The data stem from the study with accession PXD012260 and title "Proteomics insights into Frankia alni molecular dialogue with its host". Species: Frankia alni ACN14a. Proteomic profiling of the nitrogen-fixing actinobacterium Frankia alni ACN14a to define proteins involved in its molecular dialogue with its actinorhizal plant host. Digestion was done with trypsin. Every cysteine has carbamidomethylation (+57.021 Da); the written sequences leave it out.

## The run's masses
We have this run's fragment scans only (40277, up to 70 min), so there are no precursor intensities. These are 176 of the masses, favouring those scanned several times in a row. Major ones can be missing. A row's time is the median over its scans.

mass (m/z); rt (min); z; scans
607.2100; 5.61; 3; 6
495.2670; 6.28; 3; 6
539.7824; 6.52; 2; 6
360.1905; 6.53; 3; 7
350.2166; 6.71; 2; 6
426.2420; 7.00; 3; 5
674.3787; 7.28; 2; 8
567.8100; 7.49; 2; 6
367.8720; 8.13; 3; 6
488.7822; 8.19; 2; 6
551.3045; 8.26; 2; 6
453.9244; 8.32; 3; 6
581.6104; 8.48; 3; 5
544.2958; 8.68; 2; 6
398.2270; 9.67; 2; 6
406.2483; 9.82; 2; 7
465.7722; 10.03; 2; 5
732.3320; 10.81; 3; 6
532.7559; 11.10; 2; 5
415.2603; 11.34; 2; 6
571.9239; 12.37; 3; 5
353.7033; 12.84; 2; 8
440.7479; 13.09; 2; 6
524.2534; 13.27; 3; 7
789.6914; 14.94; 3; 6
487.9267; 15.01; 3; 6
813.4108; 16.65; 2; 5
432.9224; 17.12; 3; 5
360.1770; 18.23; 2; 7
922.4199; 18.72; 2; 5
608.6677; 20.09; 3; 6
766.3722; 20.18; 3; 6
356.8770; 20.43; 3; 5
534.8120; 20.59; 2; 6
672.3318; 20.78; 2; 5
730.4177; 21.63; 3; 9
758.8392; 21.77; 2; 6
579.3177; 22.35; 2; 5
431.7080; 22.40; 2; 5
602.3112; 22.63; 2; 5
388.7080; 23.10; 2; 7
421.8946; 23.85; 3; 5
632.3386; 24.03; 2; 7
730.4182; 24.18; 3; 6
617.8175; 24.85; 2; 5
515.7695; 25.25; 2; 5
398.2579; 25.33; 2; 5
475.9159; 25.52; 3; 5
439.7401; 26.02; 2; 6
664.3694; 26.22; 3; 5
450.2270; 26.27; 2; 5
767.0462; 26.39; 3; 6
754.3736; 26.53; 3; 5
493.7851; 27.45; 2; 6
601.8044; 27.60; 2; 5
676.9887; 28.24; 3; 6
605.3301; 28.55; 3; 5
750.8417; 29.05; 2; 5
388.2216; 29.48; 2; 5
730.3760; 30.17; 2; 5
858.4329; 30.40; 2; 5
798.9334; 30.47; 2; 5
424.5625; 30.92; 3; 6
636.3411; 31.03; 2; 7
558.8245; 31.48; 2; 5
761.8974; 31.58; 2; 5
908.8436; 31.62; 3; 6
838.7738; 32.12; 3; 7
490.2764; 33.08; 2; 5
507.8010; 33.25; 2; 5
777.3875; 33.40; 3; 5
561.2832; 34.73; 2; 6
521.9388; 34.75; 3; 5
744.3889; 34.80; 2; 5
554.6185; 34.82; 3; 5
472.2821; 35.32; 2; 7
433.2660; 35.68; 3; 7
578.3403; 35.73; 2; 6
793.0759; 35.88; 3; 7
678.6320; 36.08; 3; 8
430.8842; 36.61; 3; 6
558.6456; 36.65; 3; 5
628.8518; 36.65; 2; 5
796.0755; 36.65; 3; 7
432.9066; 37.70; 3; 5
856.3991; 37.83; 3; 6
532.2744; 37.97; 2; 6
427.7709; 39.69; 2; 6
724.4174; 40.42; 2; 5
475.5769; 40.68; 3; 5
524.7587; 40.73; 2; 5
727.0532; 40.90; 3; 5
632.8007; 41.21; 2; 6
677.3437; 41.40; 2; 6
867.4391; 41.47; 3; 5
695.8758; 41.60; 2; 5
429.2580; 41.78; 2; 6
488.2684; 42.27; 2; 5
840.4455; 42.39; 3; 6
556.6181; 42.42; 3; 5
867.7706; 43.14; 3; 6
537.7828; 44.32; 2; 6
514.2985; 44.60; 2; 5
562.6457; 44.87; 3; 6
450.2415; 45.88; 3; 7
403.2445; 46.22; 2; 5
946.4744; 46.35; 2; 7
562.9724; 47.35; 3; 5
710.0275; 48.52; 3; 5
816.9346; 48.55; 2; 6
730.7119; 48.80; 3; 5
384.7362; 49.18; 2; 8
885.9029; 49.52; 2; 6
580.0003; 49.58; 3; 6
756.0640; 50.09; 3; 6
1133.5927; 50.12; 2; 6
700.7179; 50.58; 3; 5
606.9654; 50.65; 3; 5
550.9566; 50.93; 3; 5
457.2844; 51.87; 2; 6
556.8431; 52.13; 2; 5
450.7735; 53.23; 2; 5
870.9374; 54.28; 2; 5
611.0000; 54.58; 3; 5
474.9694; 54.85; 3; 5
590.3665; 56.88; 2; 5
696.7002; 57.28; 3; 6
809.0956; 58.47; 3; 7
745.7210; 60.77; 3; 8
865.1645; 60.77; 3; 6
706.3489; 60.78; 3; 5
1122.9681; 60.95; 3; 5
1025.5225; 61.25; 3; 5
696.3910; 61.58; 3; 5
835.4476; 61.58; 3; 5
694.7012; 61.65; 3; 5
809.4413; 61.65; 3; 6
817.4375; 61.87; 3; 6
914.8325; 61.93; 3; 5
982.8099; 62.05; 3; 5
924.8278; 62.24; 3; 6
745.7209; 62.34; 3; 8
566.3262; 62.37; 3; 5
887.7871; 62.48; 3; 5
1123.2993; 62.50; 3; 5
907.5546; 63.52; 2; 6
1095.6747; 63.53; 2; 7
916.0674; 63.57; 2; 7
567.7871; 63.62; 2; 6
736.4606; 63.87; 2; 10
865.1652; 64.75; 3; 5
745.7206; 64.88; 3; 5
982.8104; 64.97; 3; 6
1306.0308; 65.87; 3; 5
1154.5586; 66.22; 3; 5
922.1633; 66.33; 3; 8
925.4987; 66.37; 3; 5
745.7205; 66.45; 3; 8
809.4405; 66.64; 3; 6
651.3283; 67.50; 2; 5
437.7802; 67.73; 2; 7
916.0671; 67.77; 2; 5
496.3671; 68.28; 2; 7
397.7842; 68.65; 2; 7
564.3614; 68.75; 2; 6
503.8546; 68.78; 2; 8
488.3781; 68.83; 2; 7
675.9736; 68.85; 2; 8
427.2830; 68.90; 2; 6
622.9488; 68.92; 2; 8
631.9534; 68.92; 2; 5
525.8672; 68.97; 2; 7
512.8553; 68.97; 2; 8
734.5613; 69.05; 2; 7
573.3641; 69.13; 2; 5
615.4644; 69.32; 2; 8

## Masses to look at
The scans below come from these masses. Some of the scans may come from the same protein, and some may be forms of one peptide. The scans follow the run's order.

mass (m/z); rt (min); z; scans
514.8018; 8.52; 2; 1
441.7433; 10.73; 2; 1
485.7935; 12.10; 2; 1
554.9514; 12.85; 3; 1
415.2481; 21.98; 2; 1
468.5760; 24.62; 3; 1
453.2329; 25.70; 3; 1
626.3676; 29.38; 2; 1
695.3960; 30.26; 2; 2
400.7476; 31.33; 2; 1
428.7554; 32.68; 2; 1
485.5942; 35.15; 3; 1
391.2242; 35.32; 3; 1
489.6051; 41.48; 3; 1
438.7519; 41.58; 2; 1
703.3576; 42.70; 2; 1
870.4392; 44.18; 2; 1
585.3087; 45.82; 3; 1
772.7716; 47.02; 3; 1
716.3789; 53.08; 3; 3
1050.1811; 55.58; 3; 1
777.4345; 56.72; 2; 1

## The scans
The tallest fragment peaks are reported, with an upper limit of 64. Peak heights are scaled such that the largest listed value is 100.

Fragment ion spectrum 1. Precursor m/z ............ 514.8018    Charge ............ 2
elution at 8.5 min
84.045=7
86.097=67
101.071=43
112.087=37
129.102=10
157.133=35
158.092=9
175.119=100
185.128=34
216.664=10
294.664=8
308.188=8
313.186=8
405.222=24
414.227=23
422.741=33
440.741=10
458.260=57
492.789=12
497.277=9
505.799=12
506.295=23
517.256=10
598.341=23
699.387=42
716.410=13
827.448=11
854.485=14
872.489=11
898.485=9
Top candidate: LAQTGQVRR, probability 90%
Protein: Uncharacterized protein (FRAAL1481, Q0RQN6)
Peak identities:
84.045=7 imm(Q-NH3)
86.097=67 imm(L/I)
101.071=43 imm(Q)
112.087=37 imm(R-NH3)
129.102=10 ?
157.133=35 a2
158.092=9 y1-NH3
175.119=100 y1
185.128=34 b2
216.664=10 ?
294.664=8 ?
308.188=8 y5++
313.186=8 b3
405.222=24 ?
414.227=23 ?
422.741=33 y7++
440.741=10 ?
458.260=57 y8++
492.789=12 ?
497.277=9 ?
505.799=12 parent-H2O++
506.295=23 ?
517.256=10 ?
598.341=23 y5-NH3
699.387=42 y6-NH3
716.410=13 y6
827.448=11 y7-NH3
854.485=14 b8
872.489=11 ?
898.485=9 y8-NH3

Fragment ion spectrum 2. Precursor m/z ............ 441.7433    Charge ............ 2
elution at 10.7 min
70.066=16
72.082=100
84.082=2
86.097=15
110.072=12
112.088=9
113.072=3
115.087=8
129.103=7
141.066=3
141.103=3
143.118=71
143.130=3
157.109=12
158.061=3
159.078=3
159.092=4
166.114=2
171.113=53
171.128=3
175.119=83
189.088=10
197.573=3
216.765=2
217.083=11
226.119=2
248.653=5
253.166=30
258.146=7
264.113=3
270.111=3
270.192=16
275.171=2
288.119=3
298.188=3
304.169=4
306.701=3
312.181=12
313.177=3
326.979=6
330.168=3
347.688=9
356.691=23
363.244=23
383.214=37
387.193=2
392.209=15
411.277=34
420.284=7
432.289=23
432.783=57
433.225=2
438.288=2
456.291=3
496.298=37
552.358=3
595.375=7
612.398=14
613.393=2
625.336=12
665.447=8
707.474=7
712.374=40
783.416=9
Top candidate: VASELAHR, probability 99%
Protein: Glutamate synthase, large subunit (gltB, Q0RFY3)
Peak identities:
70.066=16 ?
72.082=100 imm(V)
84.082=2 ?
86.097=15 imm(L/I)
110.072=12 imm(H)
112.088=9 imm(R-NH3)
113.072=3 ?
115.087=8 ?
129.103=7 ?
141.066=3 int. AS-H2O
141.103=3 ?
143.118=71 a2
143.130=3 ?
157.109=12 y1-H2O
158.061=3 ?
159.078=3 int. AS
159.092=4 ?
166.114=2 ?
171.113=53 b2
171.128=3 ?
175.119=83 y1
189.088=10 int. SE-CO
197.573=3 ?
216.765=2 ?
217.083=11 int. SE
226.119=2 ?
248.653=5 y4++
253.166=30 ?
258.146=7 b3
264.113=3 ?
270.111=3 int. ASE-H2O
270.192=16 ?
275.171=2 ?
288.119=3 int. ASE
298.188=3 ?
304.169=4 y5-H2O++
306.701=3 ?
312.181=12 y2
313.177=3 y5++
326.979=6 ?
330.168=3 int. SEL
347.688=9 y6-H2O++
356.691=23 y6++
363.244=23 ?
383.214=37 y3
387.193=2 b4
392.209=15 y7++
411.277=34 ?
420.284=7 ?
432.289=23 ?
432.783=57 ?
433.225=2 parent-NH3++
438.288=2 ?
456.291=3 ?
496.298=37 y4
552.358=3 ?
595.375=7 ?
612.398=14 ?
613.393=2 ?
625.336=12 y5
665.447=8 ?
707.474=7 ?
712.374=40 y6
783.416=9 y7

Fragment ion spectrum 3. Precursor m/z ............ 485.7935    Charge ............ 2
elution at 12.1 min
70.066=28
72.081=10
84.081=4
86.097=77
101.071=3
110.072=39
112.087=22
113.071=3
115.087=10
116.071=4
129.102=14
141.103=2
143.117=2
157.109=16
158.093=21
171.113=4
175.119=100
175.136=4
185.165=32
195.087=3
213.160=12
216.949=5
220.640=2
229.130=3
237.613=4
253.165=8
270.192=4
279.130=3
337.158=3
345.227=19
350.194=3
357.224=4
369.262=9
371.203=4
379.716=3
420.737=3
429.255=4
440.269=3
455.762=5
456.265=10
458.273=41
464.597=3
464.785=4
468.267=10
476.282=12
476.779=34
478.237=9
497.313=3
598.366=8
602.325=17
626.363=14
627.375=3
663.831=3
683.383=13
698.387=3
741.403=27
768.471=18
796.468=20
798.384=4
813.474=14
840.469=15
Top candidate: IVRQEGLR, probability 99%
Protein: Glutamate synthase, large subunit (gltB, Q0RFY3)
Peak identities:
70.066=28 ?
72.081=10 imm(V)
84.081=4 ?
86.097=77 imm(L/I)
101.071=3 imm(Q)
110.072=39 ?
112.087=22 imm(R-NH3)
113.071=3 ?
115.087=10 ?
116.071=4 ?
129.102=14 ?
141.103=2 ?
143.117=2 int. GL-CO
157.109=16 y1-H2O
158.093=21 y1-NH3
171.113=4 int. GL
175.119=100 y1
175.136=4 ?
185.165=32 a2
195.087=3 ?
213.160=12 b2
216.949=5 ?
220.640=2 ?
229.130=3 ?
237.613=4 ?
253.165=8 ?
270.192=4 y2-H2O
279.130=3 ?
337.158=3 ?
345.227=19 y3
350.194=3 ?
357.224=4 ?
369.262=9 b3
371.203=4 y6-NH3++
379.716=3 y6++
420.737=3 y7-NH3++
429.255=4 y7++
440.269=3 ?
455.762=5 ?
456.265=10 ?
458.273=41 ?
464.597=3 ?
464.785=4 ?
468.267=10 ?
476.282=12 ?
476.779=34 ?
478.237=9 ?
497.313=3 ?
598.366=8 a5
602.325=17 y5
626.363=14 b5
627.375=3 ?
663.831=3 ?
683.383=13 b6
698.387=3 ?
741.403=27 y6-NH3
768.471=18 a7
796.468=20 b7
798.384=4 ?
813.474=14 ?
840.469=15 y7-NH3

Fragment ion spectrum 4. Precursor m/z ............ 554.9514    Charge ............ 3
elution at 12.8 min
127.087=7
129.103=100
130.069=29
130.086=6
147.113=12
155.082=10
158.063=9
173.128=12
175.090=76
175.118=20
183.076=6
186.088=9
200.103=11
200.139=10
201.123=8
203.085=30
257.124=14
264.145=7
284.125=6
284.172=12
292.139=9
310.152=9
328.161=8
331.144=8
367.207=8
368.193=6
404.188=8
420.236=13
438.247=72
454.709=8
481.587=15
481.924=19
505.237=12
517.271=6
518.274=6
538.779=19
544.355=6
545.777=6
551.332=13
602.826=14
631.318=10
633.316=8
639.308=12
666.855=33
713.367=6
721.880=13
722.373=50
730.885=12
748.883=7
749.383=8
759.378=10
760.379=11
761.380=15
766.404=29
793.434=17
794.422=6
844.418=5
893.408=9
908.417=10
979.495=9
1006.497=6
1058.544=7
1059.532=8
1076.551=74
Top candidate: MAQGAKPGEGGQLPGHK, probability 99%
Protein: Glutamate synthase, large subunit (gltB, Q0RFY3)
Peak identities:
127.087=7 int. PG-CO
129.103=100 y1-H2O
130.069=29 ?
130.086=6 y1-NH3
147.113=12 y1
155.082=10 int. PG
158.063=9 ?
173.128=12 ?
175.090=76 a2
175.118=20 ?
183.076=6 ?
186.088=9 int. QG
200.103=11 int. AQ
200.139=10 int. AK
201.123=8 ?
203.085=30 b2
257.124=14 int. AQG
264.145=7 ?
284.125=6 int. PGE
284.172=12 y2
292.139=9 int. PGH
310.152=9 ?
328.161=8 int. AQGA
331.144=8 b3
367.207=8 ?
368.193=6 ?
404.188=8 ?
420.236=13 y4-H2O
438.247=72 y4
454.709=8 ?
481.587=15 ?
481.924=19 ?
505.237=12 ?
517.271=6 ?
518.274=6 ?
538.779=19 y11++
544.355=6 ?
545.777=6 ?
551.332=13 y5
602.826=14 y12++
631.318=10 ?
633.316=8 ?
639.308=12 ?
666.855=33 y14++
713.367=6 ?
721.880=13 y15-H2O++
722.373=50 y15-NH3++
730.885=12 y15++
748.883=7 ?
749.383=8 ?
759.378=10 ?
760.379=11 ?
761.380=15 ?
766.404=29 y16++
793.434=17 y8
794.422=6 ?
844.418=5 ?
893.408=9 ?
908.417=10 ?
979.495=9 y10
1006.497=6 ?
1058.544=7 y11-H2O
1059.532=8 y11-NH3
1076.551=74 y11
Probable co-eluting peptide: VTM[+15.9949]QNLNDR (2+), giving 175.118 = y1, 201.123 = b2, 404.188 = y3, 517.271 = y4, 631.318 = y5, 759.378 = y6

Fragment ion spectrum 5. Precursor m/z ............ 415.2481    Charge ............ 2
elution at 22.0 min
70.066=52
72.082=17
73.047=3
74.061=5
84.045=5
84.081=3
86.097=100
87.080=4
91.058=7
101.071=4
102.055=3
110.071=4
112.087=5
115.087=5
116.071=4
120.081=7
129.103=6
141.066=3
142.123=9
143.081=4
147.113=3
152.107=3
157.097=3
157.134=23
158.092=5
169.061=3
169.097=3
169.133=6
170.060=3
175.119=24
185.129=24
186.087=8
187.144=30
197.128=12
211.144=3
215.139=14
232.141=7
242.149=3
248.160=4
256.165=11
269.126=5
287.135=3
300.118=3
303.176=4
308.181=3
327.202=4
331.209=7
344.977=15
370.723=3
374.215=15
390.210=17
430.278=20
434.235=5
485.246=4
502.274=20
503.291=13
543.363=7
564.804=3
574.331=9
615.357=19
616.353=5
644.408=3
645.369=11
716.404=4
Top candidate: LAAAIGASR, probability 95%
Protein: Uncharacterized protein (FRAAL1481, Q0RQN6)
Peak identities:
70.066=52 ?
72.082=17 ?
73.047=3 ?
74.061=5 ?
84.045=5 ?
84.081=3 ?
86.097=100 imm(L/I)
87.080=4 ?
91.058=7 ?
101.071=4 ?
102.055=3 ?
110.071=4 ?
112.087=5 imm(R-NH3)
115.087=5 ?
116.071=4 ?
120.081=7 ?
129.103=6 ?
141.066=3 ?
142.123=9 ?
143.081=4 ?
147.113=3 ?
152.107=3 ?
157.097=3 ?
157.134=23 a2
158.092=5 y1-NH3
169.061=3 ?
169.097=3 ?
169.133=6 ?
170.060=3 ?
175.119=24 y1
185.129=24 b2
186.087=8 ?
187.144=30 ?
197.128=12 ?
211.144=3 ?
215.139=14 ?
232.141=7 ?
242.149=3 int. AIG
248.160=4 ?
256.165=11 b3
269.126=5 ?
287.135=3 ?
300.118=3 ?
303.176=4 ?
308.181=3 ?
327.202=4 b4
331.209=7 ?
344.977=15 ?
370.723=3 ?
374.215=15 ?
390.210=17 y4
430.278=20 ?
434.235=5 ?
485.246=4 ?
502.274=20 ?
503.291=13 y5
543.363=7 ?
564.804=3 ?
574.331=9 y6
615.357=19 ?
616.353=5 ?
644.408=3 ?
645.369=11 y7
716.404=4 y8

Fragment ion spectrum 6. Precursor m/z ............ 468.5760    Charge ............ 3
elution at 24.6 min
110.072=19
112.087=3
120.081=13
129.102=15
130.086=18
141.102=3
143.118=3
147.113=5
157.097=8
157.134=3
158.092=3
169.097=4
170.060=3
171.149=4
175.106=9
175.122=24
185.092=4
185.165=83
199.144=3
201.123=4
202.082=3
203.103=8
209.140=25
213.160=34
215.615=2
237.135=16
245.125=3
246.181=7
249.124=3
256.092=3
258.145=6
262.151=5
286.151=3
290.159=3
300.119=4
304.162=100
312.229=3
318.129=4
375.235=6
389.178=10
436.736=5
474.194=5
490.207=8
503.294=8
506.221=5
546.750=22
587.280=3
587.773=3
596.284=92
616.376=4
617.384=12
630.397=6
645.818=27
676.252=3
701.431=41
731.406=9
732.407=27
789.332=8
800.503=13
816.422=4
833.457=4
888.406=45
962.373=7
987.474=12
Top candidate: IVVLSDRDSDER, probability 99%
Protein: Glutamate synthase, large subunit (gltB, Q0RFY3)
Peak identities:
110.072=19 ?
112.087=3 imm(R-NH3)
120.081=13 ?
129.102=15 ?
130.086=18 ?
141.102=3 ?
143.118=3 ?
147.113=5 ?
157.097=8 ?
157.134=3 ?
158.092=3 y1-NH3
169.097=4 ?
170.060=3 ?
171.149=4 int. VV-CO
175.106=9 ?
175.122=24 y1
185.092=4 ?
185.165=83 a2
199.144=3 int. VV
201.123=4 int. LS
202.082=3 ?
203.103=8 ?
209.140=25 ?
213.160=34 b2
215.615=2 ?
237.135=16 ?
245.125=3 ?
246.181=7 ?
249.124=3 ?
256.092=3 ?
258.145=6 ?
262.151=5 ?
286.151=3 y2-H2O
290.159=3 ?
300.119=4 ?
304.162=100 y2
312.229=3 b3
318.129=4 ?
375.235=6 ?
389.178=10 y6++
436.736=5 ?
474.194=5 int. SDRD
490.207=8 y8++
503.294=8 ?
506.221=5 y4
546.750=22 y9++
587.280=3 y10-H2O++
587.773=3 y10-NH3++
596.284=92 y10++
616.376=4 ?
617.384=12 ?
630.397=6 ?
645.818=27 y11++
676.252=3 ?
701.431=41 ?
731.406=9 ?
732.407=27 ?
789.332=8 ?
800.503=13 ?
816.422=4 ?
833.457=4 ?
888.406=45 ?
962.373=7 y8-NH3
987.474=12 ?

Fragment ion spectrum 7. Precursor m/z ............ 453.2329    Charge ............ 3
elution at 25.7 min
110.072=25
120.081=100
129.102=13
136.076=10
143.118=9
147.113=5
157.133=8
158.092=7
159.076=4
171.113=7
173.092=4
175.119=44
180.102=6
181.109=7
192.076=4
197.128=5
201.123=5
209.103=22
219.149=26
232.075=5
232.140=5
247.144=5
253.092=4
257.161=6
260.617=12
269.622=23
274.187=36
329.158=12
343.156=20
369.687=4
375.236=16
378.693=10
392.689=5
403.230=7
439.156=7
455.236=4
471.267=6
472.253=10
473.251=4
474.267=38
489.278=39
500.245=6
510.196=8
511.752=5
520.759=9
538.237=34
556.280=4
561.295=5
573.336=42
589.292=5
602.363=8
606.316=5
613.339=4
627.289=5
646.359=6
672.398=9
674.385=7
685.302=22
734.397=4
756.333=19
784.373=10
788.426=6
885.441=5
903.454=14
Top candidate: FVAHN[+0.9840]GEINTVR, probability 99%
Protein: Glutamate synthase, large subunit (gltB, Q0RFY3)
Peak identities:
110.072=25 imm(H)
120.081=100 imm(F)
129.102=13 ?
136.076=10 ?
143.118=9 int. VA-CO
147.113=5 ?
157.133=8 ?
158.092=7 y1-NH3
159.076=4 ?
171.113=7 int. VA
173.092=4 ?
175.119=44 y1
180.102=6 ?
181.109=7 int. AH-CO
192.076=4 ?
197.128=5 ?
201.123=5 int. TV
209.103=22 int. AH
219.149=26 a2
232.075=5 ?
232.140=5 ?
247.144=5 b2
253.092=4 int. HN[+0.9840]
257.161=6 y2-NH3
260.617=12 ?
269.622=23 ?
274.187=36 y2
329.158=12 ?
343.156=20 ?
369.687=4 ?
375.236=16 y3
378.693=10 ?
392.689=5 ?
403.230=7 ?
439.156=7 int. HN[+0.9840]GE
455.236=4 b4
471.267=6 y4-H2O
472.253=10 y4-NH3
473.251=4 ?
474.267=38 ?
489.278=39 y4
500.245=6 ?
510.196=8 ?
511.752=5 y9-H2O++
520.759=9 y9++
538.237=34 ?
556.280=4 y10++
561.295=5 ?
573.336=42 ?
589.292=5 ?
602.363=8 y5
606.316=5 ?
613.339=4 ?
627.289=5 b6
646.359=6 ?
672.398=9 ?
674.385=7 ?
685.302=22 ?
734.397=4 ?
756.333=19 b7
784.373=10 ?
788.426=6 y7
885.441=5 y8-H2O
903.454=14 y8

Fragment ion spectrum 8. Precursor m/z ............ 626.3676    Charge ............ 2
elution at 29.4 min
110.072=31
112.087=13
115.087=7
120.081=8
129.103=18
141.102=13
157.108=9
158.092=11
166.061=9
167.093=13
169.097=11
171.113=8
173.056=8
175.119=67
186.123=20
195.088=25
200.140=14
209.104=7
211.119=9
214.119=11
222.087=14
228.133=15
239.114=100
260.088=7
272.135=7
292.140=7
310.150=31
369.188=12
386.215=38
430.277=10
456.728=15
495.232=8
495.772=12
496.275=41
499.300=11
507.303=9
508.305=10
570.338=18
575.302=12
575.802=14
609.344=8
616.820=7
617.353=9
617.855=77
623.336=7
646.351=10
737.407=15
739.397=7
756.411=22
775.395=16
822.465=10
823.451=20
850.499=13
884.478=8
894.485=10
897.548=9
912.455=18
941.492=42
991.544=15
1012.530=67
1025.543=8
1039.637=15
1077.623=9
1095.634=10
Top candidate: RAQGPGGLILNR, probability 90%
Protein: Uncharacterized protein (FRAAL1481, Q0RQN6)
Peak identities:
110.072=31 ?
112.087=13 imm(R-NH3)
115.087=7 ?
120.081=8 ?
129.103=18 ?
141.102=13 ?
157.108=9 y1-H2O
158.092=11 y1-NH3
166.061=9 ?
167.093=13 ?
169.097=11 ?
171.113=8 ?
173.056=8 ?
175.119=67 y1
186.123=20 ?
195.088=25 ?
200.140=14 ?
209.104=7 ?
211.119=9 b2-NH3
214.119=11 ?
222.087=14 ?
228.133=15 ?
239.114=100 ?
260.088=7 ?
272.135=7 y2-NH3
292.140=7 ?
310.150=31 ?
369.188=12 ?
386.215=38 ?
430.277=10 ?
456.728=15 ?
495.232=8 ?
495.772=12 ?
496.275=41 ?
499.300=11 ?
507.303=9 ?
508.305=10 ?
570.338=18 ?
575.302=12 ?
575.802=14 ?
609.344=8 ?
616.820=7 ?
617.353=9 parent-H2O++
617.855=77 parent-NH3++
623.336=7 ?
646.351=10 ?
737.407=15 b8
739.397=7 ?
756.411=22 ?
775.395=16 ?
822.465=10 ?
823.451=20 ?
850.499=13 b9
884.478=8 ?
894.485=10 ?
897.548=9 ?
912.455=18 ?
941.492=42 ?
991.544=15 ?
1012.530=67 ?
1025.543=8 ?
1039.637=15 ?
1077.623=9 b11
1095.634=10 y11

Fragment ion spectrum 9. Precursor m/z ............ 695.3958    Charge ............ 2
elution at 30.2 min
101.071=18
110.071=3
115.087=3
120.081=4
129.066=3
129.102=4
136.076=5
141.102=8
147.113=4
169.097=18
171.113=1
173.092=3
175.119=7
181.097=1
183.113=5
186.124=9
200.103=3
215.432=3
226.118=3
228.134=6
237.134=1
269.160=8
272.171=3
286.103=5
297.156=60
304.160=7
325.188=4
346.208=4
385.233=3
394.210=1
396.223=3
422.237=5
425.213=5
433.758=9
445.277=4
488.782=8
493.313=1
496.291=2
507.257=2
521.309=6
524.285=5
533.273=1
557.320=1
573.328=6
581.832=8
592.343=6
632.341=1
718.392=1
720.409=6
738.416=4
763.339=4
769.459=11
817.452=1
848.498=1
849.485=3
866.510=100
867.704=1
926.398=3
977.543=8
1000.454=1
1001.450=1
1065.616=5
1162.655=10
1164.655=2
Top candidate: GAVPAQPPVQVAQK, probability 99%
Protein: Uncharacterized protein (FRAAL1481, Q0RQN6)
Peak identities:
101.071=18 a2
110.071=3 ?
115.087=3 ?
120.081=4 ?
129.066=3 b2
129.102=4 y1-H2O
136.076=5 ?
141.102=8 int. PA-CO
147.113=4 y1
169.097=18 int. PA
171.113=1 int. AV
173.092=3 ?
175.119=7 ?
181.097=1 ?
183.113=5 ?
186.124=9 ?
200.103=3 int. AQ
215.432=3 ?
226.118=3 int. QP
228.134=6 b3
237.134=1 ?
269.160=8 ?
272.171=3 ?
286.103=5 ?
297.156=60 int. PAQ
304.160=7 ?
325.188=4 b4
346.208=4 y3
385.233=3 y7++
394.210=1 int. PAQP
396.223=3 b5
422.237=5 int. QPPV
425.213=5 ?
433.758=9 y8++
445.277=4 y4
488.782=8 ?
493.313=1 ?
496.291=2 a6
507.257=2 b6-NH3
521.309=6 int. PPVQV
524.285=5 b6
533.273=1 ?
557.320=1 ?
573.328=6 y5
581.832=8 y11++
592.343=6 int. PPVQVA
632.341=1 ?
718.392=1 b8
720.409=6 ?
738.416=4 ?
763.339=4 ?
769.459=11 y7
817.452=1 b9
848.498=1 ?
849.485=3 y8-NH3
866.510=100 y8
867.704=1 ?
926.398=3 ?
977.543=8 y9-NH3
1000.454=1 ?
1001.450=1 ?
1065.616=5 y10
1162.655=10 y11
1164.655=2 ?

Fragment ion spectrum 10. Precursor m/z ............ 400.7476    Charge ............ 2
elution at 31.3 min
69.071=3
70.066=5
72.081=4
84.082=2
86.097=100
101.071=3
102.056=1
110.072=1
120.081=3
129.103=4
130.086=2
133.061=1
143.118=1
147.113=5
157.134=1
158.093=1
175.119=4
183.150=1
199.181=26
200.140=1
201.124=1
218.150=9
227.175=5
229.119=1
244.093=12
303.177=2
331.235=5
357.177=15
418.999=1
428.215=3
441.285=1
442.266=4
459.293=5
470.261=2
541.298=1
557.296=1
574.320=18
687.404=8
Top candidate: ILDQLAK, probability 65% or LLDQIAK, probability 35%
Protein: Uncharacterized protein (FRAAL1481, Q0RQN6)
Peak identities (first sequence):
69.071=3 ?
70.066=5 ?
72.081=4 ?
84.082=2 imm(K-NH3)
86.097=100 imm(L/I)
101.071=3 imm(Q)
102.056=1 ?
110.072=1 ?
120.081=3 ?
129.103=4 y1-H2O
130.086=2 y1-NH3
133.061=1 ?
143.118=1 ?
147.113=5 y1
157.134=1 ?
158.093=1 ?
175.119=4 ?
183.150=1 ?
199.181=26 a2
200.140=1 y2-H2O
201.124=1 y2-NH3
218.150=9 y2
227.175=5 b2
229.119=1 int. LD
244.093=12 int. DQ
303.177=2 ?
331.235=5 y3
357.177=15 int. LDQ
418.999=1 ?
428.215=3 int. DQLA
441.285=1 y4-H2O
442.266=4 y4-NH3
459.293=5 y4
470.261=2 b4
541.298=1 ?
557.296=1 y5-NH3
574.320=18 y5
687.404=8 y6

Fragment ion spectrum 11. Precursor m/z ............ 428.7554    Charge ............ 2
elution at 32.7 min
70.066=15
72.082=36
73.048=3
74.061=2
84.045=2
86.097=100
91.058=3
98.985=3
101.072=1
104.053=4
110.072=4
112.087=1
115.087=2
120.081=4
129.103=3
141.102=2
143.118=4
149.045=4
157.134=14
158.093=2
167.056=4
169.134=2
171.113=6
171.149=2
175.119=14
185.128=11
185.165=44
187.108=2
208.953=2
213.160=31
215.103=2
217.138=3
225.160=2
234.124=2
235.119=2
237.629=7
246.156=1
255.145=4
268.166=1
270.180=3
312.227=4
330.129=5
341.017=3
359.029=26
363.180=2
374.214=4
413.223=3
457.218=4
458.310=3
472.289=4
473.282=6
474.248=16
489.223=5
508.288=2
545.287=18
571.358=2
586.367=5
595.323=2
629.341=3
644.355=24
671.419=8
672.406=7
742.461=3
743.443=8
Top candidate: VLVAPMAR, probability 98%
Protein: Glutamate synthase, large subunit (gltB, Q0RFY3)
Peak identities:
70.066=15 imm(P)
72.082=36 imm(V)
73.048=3 ?
74.061=2 ?
84.045=2 ?
86.097=100 imm(L/I)
91.058=3 ?
98.985=3 ?
101.072=1 ?
104.053=4 imm(M)
110.072=4 ?
112.087=1 imm(R-NH3)
115.087=2 ?
120.081=4 ?
129.103=3 ?
141.102=2 ?
143.118=4 int. VA-CO
149.045=4 ?
157.134=14 ?
158.093=2 y1-NH3
167.056=4 ?
169.134=2 ?
171.113=6 int. VA
171.149=2 ?
175.119=14 y1
185.128=11 ?
185.165=44 a2
187.108=2 ?
208.953=2 ?
213.160=31 b2
215.103=2 ?
217.138=3 ?
225.160=2 ?
234.124=2 ?
235.119=2 ?
237.629=7 y4++
246.156=1 y2
255.145=4 ?
268.166=1 int. VAP
270.180=3 ?
312.227=4 b3
330.129=5 ?
341.017=3 ?
359.029=26 ?
363.180=2 ?
374.214=4 ?
413.223=3 ?
457.218=4 y4-NH3
458.310=3 ?
472.289=4 ?
473.282=6 ?
474.248=16 y4
489.223=5 ?
508.288=2 ?
545.287=18 y5
571.358=2 ?
586.367=5 ?
595.323=2 ?
629.341=3 ?
644.355=24 y6
671.419=8 ?
672.406=7 ?
742.461=3 ?
743.443=8 ?

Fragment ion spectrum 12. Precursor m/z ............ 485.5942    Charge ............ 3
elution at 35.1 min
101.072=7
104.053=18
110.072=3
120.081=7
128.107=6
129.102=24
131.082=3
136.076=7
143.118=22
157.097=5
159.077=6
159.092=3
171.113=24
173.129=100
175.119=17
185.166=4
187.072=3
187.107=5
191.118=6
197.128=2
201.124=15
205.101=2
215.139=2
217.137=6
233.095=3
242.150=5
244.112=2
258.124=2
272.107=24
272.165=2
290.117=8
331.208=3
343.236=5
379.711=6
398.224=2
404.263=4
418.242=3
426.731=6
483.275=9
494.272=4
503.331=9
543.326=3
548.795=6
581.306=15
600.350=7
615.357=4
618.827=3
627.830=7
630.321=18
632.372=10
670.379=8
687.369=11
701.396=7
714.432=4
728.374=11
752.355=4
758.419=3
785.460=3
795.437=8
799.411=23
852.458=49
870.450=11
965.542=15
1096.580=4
Top candidate: TVGTMLGYEVTKR, probability 99%
Protein: Glutamate synthase, large subunit (gltB, Q0RFY3)
Peak identities:
101.072=7 ?
104.053=18 imm(M)
110.072=3 ?
120.081=7 ?
128.107=6 ?
129.102=24 int. VG-CO
131.082=3 int. GT-CO
136.076=7 imm(Y)
143.118=22 ?
157.097=5 int. VG
159.077=6 int. GT
159.092=3 ?
171.113=24 ?
173.129=100 a2
175.119=17 y1
185.166=4 ?
187.072=3 ?
187.107=5 ?
191.118=6 ?
197.128=2 ?
201.124=15 b2
205.101=2 int. TM-CO
215.139=2 ?
217.137=6 ?
233.095=3 int. TM
242.150=5 ?
244.112=2 ?
258.124=2 ?
272.107=24 int. GTM-H2O
272.165=2 ?
290.117=8 int. GTM
331.208=3 ?
343.236=5 ?
379.711=6 ?
398.224=2 y6++
404.263=4 y3
418.242=3 ?
426.731=6 y7++
483.275=9 y8++
494.272=4 ?
503.331=9 y4
543.326=3 ?
548.795=6 y9++
581.306=15 ?
600.350=7 ?
615.357=4 ?
618.827=3 y11-H2O++
627.830=7 y11++
630.321=18 ?
632.372=10 y5
670.379=8 ?
687.369=11 ?
701.396=7 ?
714.432=4 ?
728.374=11 ?
752.355=4 ?
758.419=3 ?
785.460=3 ?
795.437=8 y6
799.411=23 ?
852.458=49 y7
870.450=11 ?
965.542=15 y8
1096.580=4 y9
Probable co-eluting peptide: VAAFSYGVR (2+), giving 171.113 = b2, 242.150 = b3, 331.208 = y3, 494.272 = y4, 581.306 = y5, 728.374 = y6, 799.411 = y7, 870.450 = y8

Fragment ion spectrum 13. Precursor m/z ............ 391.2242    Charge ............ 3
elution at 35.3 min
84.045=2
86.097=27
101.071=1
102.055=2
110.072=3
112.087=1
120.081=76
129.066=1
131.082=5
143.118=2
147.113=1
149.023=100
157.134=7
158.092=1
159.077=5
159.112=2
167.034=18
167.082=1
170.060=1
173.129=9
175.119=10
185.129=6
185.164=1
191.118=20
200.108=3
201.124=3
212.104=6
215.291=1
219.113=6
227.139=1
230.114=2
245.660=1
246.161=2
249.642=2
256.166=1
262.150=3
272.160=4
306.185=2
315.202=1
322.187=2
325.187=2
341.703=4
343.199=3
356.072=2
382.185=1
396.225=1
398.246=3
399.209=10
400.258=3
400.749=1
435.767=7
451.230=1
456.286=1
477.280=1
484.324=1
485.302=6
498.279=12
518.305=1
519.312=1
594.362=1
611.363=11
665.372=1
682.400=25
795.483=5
Top candidate: FASAIALVHSR, probability 99%
Protein: Glutamate synthase, large subunit (gltB, Q0RFY3)
Peak identities:
84.045=2 ?
86.097=27 imm(L/I)
101.071=1 ?
102.055=2 ?
110.072=3 imm(H)
112.087=1 imm(R-NH3)
120.081=76 imm(F)
129.066=1 ?
131.082=5 int. AS-CO
143.118=2 ?
147.113=1 ?
149.023=100 ?
157.134=7 int. AI-CO
158.092=1 y1-NH3
159.077=5 int. AS
159.112=2 ?
167.034=18 ?
167.082=1 ?
170.060=1 ?
173.129=9 ?
175.119=10 y1
185.129=6 int. AI
185.164=1 ?
191.118=20 a2
200.108=3 y3++
201.124=3 ?
212.104=6 int. ASA-H2O
215.291=1 ?
219.113=6 b2
227.139=1 ?
230.114=2 int. ASA
245.660=1 ?
246.161=2 ?
249.642=2 y4++
256.166=1 int. AIA
262.150=3 y2
272.160=4 int. SAI
306.185=2 y5++
315.202=1 ?
322.187=2 ?
325.187=2 ?
341.703=4 y6++
343.199=3 int. ASAI
356.072=2 ?
382.185=1 y3-NH3
396.225=1 ?
398.246=3 y7++
399.209=10 y3
400.258=3 ?
400.749=1 ?
435.767=7 ?
451.230=1 ?
456.286=1 ?
477.280=1 y9++
484.324=1 ?
485.302=6 ?
498.279=12 y4
518.305=1 ?
519.312=1 ?
594.362=1 ?
611.363=11 y5
665.372=1 y6-NH3
682.400=25 y6
795.483=5 y7

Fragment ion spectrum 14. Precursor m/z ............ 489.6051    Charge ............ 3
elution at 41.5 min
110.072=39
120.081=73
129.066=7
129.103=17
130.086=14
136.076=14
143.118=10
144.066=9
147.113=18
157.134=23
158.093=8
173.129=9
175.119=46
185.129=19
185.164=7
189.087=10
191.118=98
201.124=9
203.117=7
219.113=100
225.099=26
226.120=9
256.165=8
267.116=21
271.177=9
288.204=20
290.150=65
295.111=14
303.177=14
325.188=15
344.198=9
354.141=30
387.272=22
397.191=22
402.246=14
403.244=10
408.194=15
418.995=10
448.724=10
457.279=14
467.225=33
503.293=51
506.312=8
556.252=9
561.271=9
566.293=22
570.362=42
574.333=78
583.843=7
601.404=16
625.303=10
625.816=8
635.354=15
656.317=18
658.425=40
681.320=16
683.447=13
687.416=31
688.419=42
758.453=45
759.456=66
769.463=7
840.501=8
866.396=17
Top candidate: SHELVDQGLTVLR, probability 99%
Protein: Glutamate synthase, large subunit (gltB, Q0RFY3)
Peak identities:
110.072=39 imm(H)
120.081=73 ?
129.066=7 ?
129.103=17 ?
130.086=14 ?
136.076=14 ?
143.118=10 ?
144.066=9 ?
147.113=18 ?
157.134=23 ?
158.093=8 y1-NH3
173.129=9 ?
175.119=46 y1
185.129=19 ?
185.164=7 ?
189.087=10 ?
191.118=98 ?
201.124=9 ?
203.117=7 ?
219.113=100 ?
225.099=26 b2
226.120=9 ?
256.165=8 ?
267.116=21 ?
271.177=9 y2-NH3
288.204=20 y2
290.150=65 ?
295.111=14 ?
303.177=14 ?
325.188=15 ?
344.198=9 ?
354.141=30 b3
387.272=22 y3
397.191=22 ?
402.246=14 ?
403.244=10 ?
408.194=15 ?
418.995=10 ?
448.724=10 ?
457.279=14 ?
467.225=33 b4
503.293=51 ?
506.312=8 ?
556.252=9 ?
561.271=9 ?
566.293=22 b5
570.362=42 ?
574.333=78 ?
583.843=7 ?
601.404=16 y5
625.303=10 ?
625.816=8 ?
635.354=15 ?
656.317=18 ?
658.425=40 y6
681.320=16 b6
683.447=13 ?
687.416=31 ?
688.419=42 ?
758.453=45 ?
759.456=66 ?
769.463=7 y7-NH3
840.501=8 ?
866.396=17 b8

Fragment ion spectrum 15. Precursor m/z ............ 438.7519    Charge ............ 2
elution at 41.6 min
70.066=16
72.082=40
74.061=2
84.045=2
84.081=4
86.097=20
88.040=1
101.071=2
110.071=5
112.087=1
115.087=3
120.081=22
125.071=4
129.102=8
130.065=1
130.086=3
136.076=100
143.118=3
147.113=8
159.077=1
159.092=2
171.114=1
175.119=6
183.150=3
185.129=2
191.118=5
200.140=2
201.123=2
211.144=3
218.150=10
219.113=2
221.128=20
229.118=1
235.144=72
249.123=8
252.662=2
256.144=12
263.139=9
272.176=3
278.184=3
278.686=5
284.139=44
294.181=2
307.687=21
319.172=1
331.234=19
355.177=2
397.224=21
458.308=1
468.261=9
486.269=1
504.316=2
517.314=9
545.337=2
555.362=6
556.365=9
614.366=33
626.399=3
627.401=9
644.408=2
Top candidate: VYPWIAK, probability 99%
Protein: Glutamate synthase, large subunit (gltB, Q0RFY3)
Peak identities:
70.066=16 imm(P)
72.082=40 imm(V)
74.061=2 ?
84.045=2 ?
84.081=4 imm(K-NH3)
86.097=20 imm(L/I)
88.040=1 ?
101.071=2 ?
110.071=5 ?
112.087=1 ?
115.087=3 ?
120.081=22 ?
125.071=4 ?
129.102=8 y1-H2O
130.065=1 ?
130.086=3 y1-NH3
136.076=100 imm(Y)
143.118=3 ?
147.113=8 y1
159.077=1 ?
159.092=2 imm(W)
171.114=1 ?
175.119=6 ?
183.150=3 ?
185.129=2 int. IA
191.118=5 ?
200.140=2 y2-H2O
201.123=2 y2-NH3
211.144=3 ?
218.150=10 y2
219.113=2 ?
221.128=20 ?
229.118=1 ?
235.144=72 a2
249.123=8 ?
252.662=2 ?
256.144=12 int. PW-CO
263.139=9 b2
272.176=3 ?
278.184=3 ?
278.686=5 ?
284.139=44 int. PW
294.181=2 ?
307.687=21 y5++
319.172=1 ?
331.234=19 y3
355.177=2 ?
397.224=21 int. PWI
458.308=1 ?
468.261=9 int. PWIA
486.269=1 ?
504.316=2 ?
517.314=9 y4
545.337=2 ?
555.362=6 ?
556.365=9 ?
614.366=33 y5
626.399=3 ?
627.401=9 ?
644.408=2 ?

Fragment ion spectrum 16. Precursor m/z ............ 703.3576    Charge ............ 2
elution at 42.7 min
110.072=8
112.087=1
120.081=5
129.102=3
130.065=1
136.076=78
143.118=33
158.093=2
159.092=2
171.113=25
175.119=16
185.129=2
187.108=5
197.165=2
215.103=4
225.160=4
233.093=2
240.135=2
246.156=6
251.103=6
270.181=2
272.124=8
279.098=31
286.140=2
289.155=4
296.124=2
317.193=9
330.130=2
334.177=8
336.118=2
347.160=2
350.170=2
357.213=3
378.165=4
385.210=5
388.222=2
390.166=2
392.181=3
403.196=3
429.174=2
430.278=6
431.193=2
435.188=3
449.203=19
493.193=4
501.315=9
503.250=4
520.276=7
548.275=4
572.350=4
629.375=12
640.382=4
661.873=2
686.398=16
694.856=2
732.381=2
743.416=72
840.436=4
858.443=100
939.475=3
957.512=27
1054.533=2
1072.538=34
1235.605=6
Top candidate: GLYDVDGGGAALAAR, probability 99%
Protein: Glutamate synthase, large subunit (gltB, Q0RFY3)
Peak identities:
110.072=8 ?
112.087=1 imm(R-NH3)
120.081=5 ?
129.102=3 ?
130.065=1 ?
136.076=78 imm(Y)
143.118=33 a2
158.093=2 y1-NH3
159.092=2 ?
171.113=25 b2
175.119=16 y1
185.129=2 int. AL
187.108=5 int. DV-CO
197.165=2 ?
215.103=4 int. DV
225.160=4 ?
233.093=2 ?
240.135=2 ?
246.156=6 y2
251.103=6 int. YD-CO
270.181=2 ?
272.124=8 int. VDG
279.098=31 int. YD
286.140=2 ?
289.155=4 ?
296.124=2 ?
317.193=9 y3
330.130=2 int. DVD
334.177=8 b3
336.118=2 ?
347.160=2 ?
350.170=2 ?
357.213=3 ?
378.165=4 int. YDV
385.210=5 ?
388.222=2 ?
390.166=2 ?
392.181=3 int. LYD
403.196=3 ?
429.174=2 ?
430.278=6 y4
431.193=2 b4-H2O
435.188=3 ?
449.203=19 b4
493.193=4 int. YDVD
501.315=9 y5
503.250=4 ?
520.276=7 a5
548.275=4 b5
572.350=4 y6
629.375=12 y7
640.382=4 ?
661.873=2 ?
686.398=16 y8
694.856=2 ?
732.381=2 ?
743.416=72 y9
840.436=4 y10-H2O
858.443=100 y10
939.475=3 ?
957.512=27 y11
1054.533=2 y12-H2O
1072.538=34 y12
1235.605=6 y13

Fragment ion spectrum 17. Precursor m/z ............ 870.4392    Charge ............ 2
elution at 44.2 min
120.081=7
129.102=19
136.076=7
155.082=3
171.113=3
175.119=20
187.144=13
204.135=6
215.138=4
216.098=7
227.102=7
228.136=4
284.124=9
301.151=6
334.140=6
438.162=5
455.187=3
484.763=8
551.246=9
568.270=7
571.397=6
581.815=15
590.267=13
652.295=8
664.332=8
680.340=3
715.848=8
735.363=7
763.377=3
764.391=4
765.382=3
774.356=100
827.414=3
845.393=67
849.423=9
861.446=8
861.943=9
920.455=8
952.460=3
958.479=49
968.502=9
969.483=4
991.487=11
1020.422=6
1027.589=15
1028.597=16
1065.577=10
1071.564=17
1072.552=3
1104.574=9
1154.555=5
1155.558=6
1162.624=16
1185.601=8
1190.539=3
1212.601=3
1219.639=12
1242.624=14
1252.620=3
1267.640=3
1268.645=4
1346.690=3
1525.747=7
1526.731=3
Top candidate: TLGPEGNLLAPSPASCR, probability 99%
Protein: Glutamate synthase, large subunit (gltB, Q0RFY3)
Peak identities:
120.081=7 ?
129.102=19 ?
136.076=7 ?
155.082=3 int. GP
171.113=3 int. LG
175.119=20 y1
187.144=13 a2
204.135=6 ?
215.138=4 b2
216.098=7 ?
227.102=7 int. PE
228.136=4 int. NL
284.124=9 int. GPE
301.151=6 ?
334.140=6 ?
438.162=5 ?
455.187=3 ?
484.763=8 ?
551.246=9 ?
568.270=7 ?
571.397=6 ?
581.815=15 ?
590.267=13 y5
652.295=8 b7-NH3
664.332=8 ?
680.340=3 ?
715.848=8 ?
735.363=7 ?
763.377=3 y15++
764.391=4 b8-H2O
765.382=3 b8-NH3
774.356=100 y7
827.414=3 ?
845.393=67 y8
849.423=9 ?
861.446=8 parent-H2O++
861.943=9 parent-H2O++ 13C
920.455=8 ?
952.460=3 ?
958.479=49 y9
968.502=9 ?
969.483=4 ?
991.487=11 ?
1020.422=6 ?
1027.589=15 ?
1028.597=16 ?
1065.577=10 ?
1071.564=17 y10
1072.552=3 ?
1104.574=9 ?
1154.555=5 ?
1155.558=6 ?
1162.624=16 ?
1185.601=8 y11
1190.539=3 ?
1212.601=3 ?
1219.639=12 ?
1242.624=14 y12
1252.620=3 ?
1267.640=3 ?
1268.645=4 ?
1346.690=3 ?
1525.747=7 y15
1526.731=3 ?

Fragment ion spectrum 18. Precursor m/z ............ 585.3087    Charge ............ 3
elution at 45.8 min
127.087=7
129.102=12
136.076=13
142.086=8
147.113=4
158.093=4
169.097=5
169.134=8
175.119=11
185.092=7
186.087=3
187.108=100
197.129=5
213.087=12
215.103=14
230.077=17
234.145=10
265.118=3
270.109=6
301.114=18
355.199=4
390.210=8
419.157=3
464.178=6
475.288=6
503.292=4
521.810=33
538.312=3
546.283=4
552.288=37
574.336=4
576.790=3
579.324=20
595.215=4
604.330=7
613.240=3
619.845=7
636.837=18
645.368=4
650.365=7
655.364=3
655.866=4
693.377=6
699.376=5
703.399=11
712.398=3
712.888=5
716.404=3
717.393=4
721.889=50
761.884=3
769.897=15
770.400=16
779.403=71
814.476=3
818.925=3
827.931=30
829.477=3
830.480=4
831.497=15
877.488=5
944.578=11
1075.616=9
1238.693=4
Compared with scan 5, this peptide measures about 924.42 Da heavier. Shared peaks include scan 5's y1, y4, y5, y6, y7 and y8.
Top candidate: VPDGLDDGRLAAAIGASR, probability 99%
Protein: Uncharacterized protein (FRAAL1481, Q0RQN6)
Peak identities:
127.087=7 ?
129.102=12 ?
136.076=13 ?
142.086=8 ?
147.113=4 ?
158.093=4 y1-NH3
169.097=5 ?
169.134=8 a2
175.119=11 y1
185.092=7 int. PD-CO
186.087=3 ?
187.108=100 ?
197.129=5 b2
213.087=12 int. PD
215.103=14 ?
230.077=17 ?
234.145=10 ?
265.118=3 ?
270.109=6 int. PDG
301.114=18 ?
355.199=4 ?
390.210=8 y4
419.157=3 ?
464.178=6 ?
475.288=6 ?
503.292=4 y5
521.810=33 y11++
538.312=3 ?
546.283=4 b11-H2O++
552.288=37 y17+++
574.336=4 y6
576.790=3 ?
579.324=20 y12++
595.215=4 ?
604.330=7 ?
613.240=3 ?
619.845=7 ?
636.837=18 y13++
645.368=4 y7
650.365=7 ?
655.364=3 ?
655.866=4 ?
693.377=6 y14++
699.376=5 y8-NH3
703.399=11 ?
712.398=3 ?
712.888=5 y15-H2O++
716.404=3 y8
717.393=4 ?
721.889=50 y15++
761.884=3 ?
769.897=15 ?
770.400=16 y16-H2O++
779.403=71 y16++
814.476=3 ?
818.925=3 y17-H2O++
827.931=30 y17++
829.477=3 ?
830.480=4 ?
831.497=15 ?
877.488=5 ?
944.578=11 ?
1075.616=9 ?
1238.693=4 ?

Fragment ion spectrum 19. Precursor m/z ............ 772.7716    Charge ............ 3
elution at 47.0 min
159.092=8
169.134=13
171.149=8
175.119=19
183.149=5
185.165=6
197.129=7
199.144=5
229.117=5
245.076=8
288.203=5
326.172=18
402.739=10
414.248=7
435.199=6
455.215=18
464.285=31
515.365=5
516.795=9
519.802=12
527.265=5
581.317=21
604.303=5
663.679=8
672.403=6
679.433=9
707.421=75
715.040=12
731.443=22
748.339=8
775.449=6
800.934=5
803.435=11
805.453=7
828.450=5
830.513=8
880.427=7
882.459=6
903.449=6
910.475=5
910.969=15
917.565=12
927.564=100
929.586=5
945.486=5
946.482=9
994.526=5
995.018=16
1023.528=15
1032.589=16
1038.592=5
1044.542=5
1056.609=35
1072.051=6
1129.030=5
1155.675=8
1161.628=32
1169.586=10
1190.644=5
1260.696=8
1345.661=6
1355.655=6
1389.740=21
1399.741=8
Top candidate: TGVRPPVPIDEVEPVSEIVKR, probability 99%
Protein: Glutamate synthase, large subunit (gltB, Q0RFY3)
Peak identities:
159.092=8 ?
169.134=13 int. PV-CO
171.149=8 ?
175.119=19 y1
183.149=5 ?
185.165=6 ?
197.129=7 int. PV
199.144=5 ?
229.117=5 int. ID
245.076=8 int. DE
288.203=5 ?
326.172=18 int. PID
402.739=10 b8++
414.248=7 b4
435.199=6 ?
455.215=18 int. PIDE
464.285=31 y8++
515.365=5 y4
516.795=9 b10++
519.802=12 y9-H2O++
527.265=5 ?
581.317=21 b11++
604.303=5 ?
663.679=8 ?
672.403=6 ?
679.433=9 ?
707.421=75 b7
715.040=12 ?
731.443=22 y6
748.339=8 ?
775.449=6 ?
800.934=5 ?
803.435=11 ?
805.453=7 y14++
828.450=5 ?
830.513=8 y7
880.427=7 ?
882.459=6 ?
903.449=6 ?
910.475=5 ?
910.969=15 ?
917.565=12 b9
927.564=100 y8
929.586=5 ?
945.486=5 ?
946.482=9 ?
994.526=5 ?
995.018=16 ?
1023.528=15 ?
1032.589=16 b10
1038.592=5 y9-H2O
1044.542=5 ?
1056.609=35 y9
1072.051=6 ?
1129.030=5 ?
1155.675=8 y10
1161.628=32 b11
1169.586=10 ?
1190.644=5 ?
1260.696=8 b12
1345.661=6 ?
1355.655=6 ?
1389.740=21 b13
1399.741=8 y12

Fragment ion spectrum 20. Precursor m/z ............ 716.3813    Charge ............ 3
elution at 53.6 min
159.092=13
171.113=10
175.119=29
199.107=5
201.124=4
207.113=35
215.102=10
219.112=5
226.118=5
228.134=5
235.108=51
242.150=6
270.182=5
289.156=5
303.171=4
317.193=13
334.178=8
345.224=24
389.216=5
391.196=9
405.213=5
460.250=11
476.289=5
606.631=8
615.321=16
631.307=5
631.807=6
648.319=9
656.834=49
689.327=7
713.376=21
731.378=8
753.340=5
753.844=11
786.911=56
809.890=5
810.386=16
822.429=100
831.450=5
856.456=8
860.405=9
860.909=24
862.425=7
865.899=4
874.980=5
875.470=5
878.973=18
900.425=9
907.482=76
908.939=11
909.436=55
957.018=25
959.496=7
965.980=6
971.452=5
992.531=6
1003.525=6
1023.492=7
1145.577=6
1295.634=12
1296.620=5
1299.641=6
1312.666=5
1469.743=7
Top candidate: YAVGIAFLPQVAGERDDAVR, probability 99%
Protein: Glutamate synthase, large subunit (gltB, Q0RFY3)
Peak identities:
159.092=13 ?
171.113=10 int. AV
175.119=29 y1
199.107=5 ?
201.124=4 ?
207.113=35 a2
215.102=10 ?
219.112=5 int. AF
226.118=5 int. PQ
228.134=5 int. QV
235.108=51 b2
242.150=6 int. GIA
270.182=5 int. VGI
289.156=5 ?
303.171=4 ?
317.193=13 ?
334.178=8 b3
345.224=24 y3
389.216=5 int. GIAF
391.196=9 b4
405.213=5 ?
460.250=11 y4
476.289=5 ?
606.631=8 ?
615.321=16 ?
631.307=5 ?
631.807=6 ?
648.319=9 y12-NH3++
656.834=49 y12++
689.327=7 ?
713.376=21 y13++
731.378=8 y6
753.340=5 ?
753.844=11 ?
786.911=56 y14++
809.890=5 ?
810.386=16 ?
822.429=100 y15++
831.450=5 ?
856.456=8 ?
860.405=9 ?
860.909=24 ?
862.425=7 ?
865.899=4 ?
874.980=5 ?
875.470=5 ?
878.973=18 y16++
900.425=9 y8-NH3
907.482=76 y17++
908.939=11 ?
909.436=55 ?
957.018=25 y18++
959.496=7 ?
965.980=6 ?
971.452=5 y9-NH3
992.531=6 y19++
1003.525=6 ?
1023.492=7 ?
1145.577=6 ?
1295.634=12 y12-NH3
1296.620=5 ?
1299.641=6 ?
1312.666=5 y12
1469.743=7 ?

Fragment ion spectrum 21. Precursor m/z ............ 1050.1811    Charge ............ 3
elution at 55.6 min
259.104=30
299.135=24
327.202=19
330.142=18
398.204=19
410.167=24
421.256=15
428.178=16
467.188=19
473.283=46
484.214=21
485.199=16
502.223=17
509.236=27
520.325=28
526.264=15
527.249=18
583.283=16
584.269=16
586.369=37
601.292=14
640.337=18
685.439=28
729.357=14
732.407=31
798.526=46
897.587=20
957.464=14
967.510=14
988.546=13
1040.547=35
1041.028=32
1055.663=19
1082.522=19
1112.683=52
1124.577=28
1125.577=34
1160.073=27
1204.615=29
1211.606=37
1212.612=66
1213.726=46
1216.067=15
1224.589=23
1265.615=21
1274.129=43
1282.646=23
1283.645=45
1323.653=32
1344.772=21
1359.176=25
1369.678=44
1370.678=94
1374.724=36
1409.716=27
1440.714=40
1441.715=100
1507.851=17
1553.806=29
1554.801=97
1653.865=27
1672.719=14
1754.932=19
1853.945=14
Top candidate: NSGATAVVEGVGDHGCEYMTGGTVLVLGAIGR with an M+1 precursor, probability 99%
Protein: Glutamate synthase, large subunit (gltB, Q0RFY3)
Peak identities:
259.104=30 b3
299.135=24 ?
327.202=19 ?
330.142=18 b4
398.204=19 ?
410.167=24 ?
421.256=15 ?
428.178=16 ?
467.188=19 ?
473.283=46 y5
484.214=21 b6-H2O
485.199=16 b6-NH3
502.223=17 b6
509.236=27 ?
520.325=28 ?
526.264=15 ?
527.249=18 ?
583.283=16 b7-H2O
584.269=16 b7-NH3
586.369=37 y6
601.292=14 b7
640.337=18 ?
685.439=28 y7
729.357=14 ?
732.407=31 ?
798.526=46 y8
897.587=20 y9
957.464=14 ?
967.510=14 ?
988.546=13 ?
1040.547=35 ?
1041.028=32 ?
1055.663=19 y11
1082.522=19 ?
1112.683=52 y12
1124.577=28 ?
1125.577=34 ?
1160.073=27 y23++
1204.615=29 ?
1211.606=37 ?
1212.612=66 ?
1213.726=46 y13
1216.067=15 y24-NH3++
1224.589=23 y24++
1265.615=21 y25-NH3++
1274.129=43 y25++
1282.646=23 ?
1283.645=45 ?
1323.653=32 y26++
1344.772=21 y14
1359.176=25 y27++
1369.678=44 ?
1370.678=94 ?
1374.724=36 ?
1409.716=27 y28++
1440.714=40 ?
1441.715=100 ?
1507.851=17 y15
1553.806=29 ?
1554.801=97 ?
1653.865=27 ?
1672.719=14 ?
1754.932=19 ?
1853.945=14 y18

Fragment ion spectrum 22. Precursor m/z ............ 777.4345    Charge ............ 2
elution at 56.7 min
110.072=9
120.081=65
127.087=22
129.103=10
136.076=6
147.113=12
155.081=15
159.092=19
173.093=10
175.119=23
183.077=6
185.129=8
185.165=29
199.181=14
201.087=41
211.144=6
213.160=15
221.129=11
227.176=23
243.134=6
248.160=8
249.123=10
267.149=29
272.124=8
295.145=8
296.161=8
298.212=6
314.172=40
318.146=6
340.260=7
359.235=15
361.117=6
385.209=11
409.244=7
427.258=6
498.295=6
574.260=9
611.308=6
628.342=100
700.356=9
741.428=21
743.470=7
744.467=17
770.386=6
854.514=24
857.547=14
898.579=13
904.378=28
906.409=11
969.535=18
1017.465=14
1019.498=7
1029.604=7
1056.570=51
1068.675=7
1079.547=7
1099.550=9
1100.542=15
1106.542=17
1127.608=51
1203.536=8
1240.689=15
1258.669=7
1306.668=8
Top candidate: EALLASDLIPGDLAR, probability 90%
Protein: Glutamate synthase, large subunit (gltB, Q0RFY3)
Peak identities:
110.072=9 ?
120.081=65 ?
127.087=22 int. PG-CO
129.103=10 ?
136.076=6 ?
147.113=12 ?
155.081=15 int. PG
159.092=19 ?
173.093=10 a2
175.119=23 y1
183.077=6 b2-H2O
185.129=8 int. AL
185.165=29 ?
199.181=14 int. LL-CO
201.087=41 b2
211.144=6 int. IP
213.160=15 ?
221.129=11 ?
227.176=23 int. LL
243.134=6 ?
248.160=8 ?
249.123=10 ?
267.149=29 ?
272.124=8 ?
295.145=8 ?
296.161=8 b3-H2O
298.212=6 int. ALL
314.172=40 b3
318.146=6 ?
340.260=7 ?
359.235=15 y3
361.117=6 ?
385.209=11 ?
409.244=7 b4-H2O
427.258=6 b4
498.295=6 b5
574.260=9 ?
611.308=6 y6-NH3
628.342=100 y6
700.356=9 b7
741.428=21 y7
743.470=7 ?
744.467=17 ?
770.386=6 ?
854.514=24 y8
857.547=14 ?
898.579=13 ?
904.378=28 ?
906.409=11 ?
969.535=18 y9
1017.465=14 ?
1019.498=7 ?
1029.604=7 ?
1056.570=51 y10
1068.675=7 ?
1079.547=7 ?
1099.550=9 ?
1100.542=15 ?
1106.542=17 ?
1127.608=51 y11
1203.536=8 ?
1240.689=15 y12
1258.669=7 ?
1306.668=8 ?

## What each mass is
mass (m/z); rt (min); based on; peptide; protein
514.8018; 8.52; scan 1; LAQTGQVRR; Uncharacterized protein (Q0RQN6)
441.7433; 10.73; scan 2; VASELAHR; gltB
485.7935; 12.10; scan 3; IVRQEGLR; gltB
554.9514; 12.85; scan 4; MAQGAKPGEGGQLPGHK; gltB
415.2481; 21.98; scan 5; LAAAIGASR; Uncharacterized protein (Q0RQN6)
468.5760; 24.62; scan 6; IVVLSDRDSDER; gltB
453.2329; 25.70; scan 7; FVAHN[+0.9840]GEINTVR; gltB
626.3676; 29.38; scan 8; RAQGPGGLILNR; Uncharacterized protein (Q0RQN6)
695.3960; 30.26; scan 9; GAVPAQPPVQVAQK; Uncharacterized protein (Q0RQN6)
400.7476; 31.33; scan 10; ILDQLAK (I or L uncertain); Uncharacterized protein (Q0RQN6)
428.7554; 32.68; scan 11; VLVAPMAR; gltB
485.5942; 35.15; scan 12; TVGTMLGYEVTKR; gltB
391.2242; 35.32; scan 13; FASAIALVHSR; gltB
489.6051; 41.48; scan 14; SHELVDQGLTVLR; gltB
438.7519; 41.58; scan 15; VYPWIAK; gltB
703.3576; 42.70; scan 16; GLYDVDGGGAALAAR; gltB
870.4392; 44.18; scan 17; TLGPEGNLLAPSPASCR; gltB
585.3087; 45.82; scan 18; VPDGLDDGRLAAAIGASR; Uncharacterized protein (Q0RQN6)
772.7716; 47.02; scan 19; TGVRPPVPIDEVEPVSEIVKR; gltB
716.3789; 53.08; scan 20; YAVGIAFLPQVAGERDDAVR; gltB
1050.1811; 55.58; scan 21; NSGATAVVEGVGDHGCEYMTGGTVLVLGAIGR with an M+1 precursor; gltB
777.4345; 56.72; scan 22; EALLASDLIPGDLAR; gltB

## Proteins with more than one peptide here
- Scans 1, 5, 8, 9, 10 and 18: 6 peptides of Uncharacterized protein (FRAAL1481, Q0RQN6). These scans cover residues 8-32, 42-61 and 253-266 of its 426 residues.
- Scans 2, 3, 4, 6, 7, 11, 12, 13, 14, 15, 16, 17, 19, 20, 21 and 22: 16 peptides of Glutamate synthase, large subunit (gltB, Q0RFY3). These scans cover residues 30-42, 85-104, 109-116, 234-244, 261-272, 282-296, 493-500, 555-571, 607-621, 639-650, 805-812, 876-896, 976-999, 1287-1299 and 1396-1427 of its 1531 residues.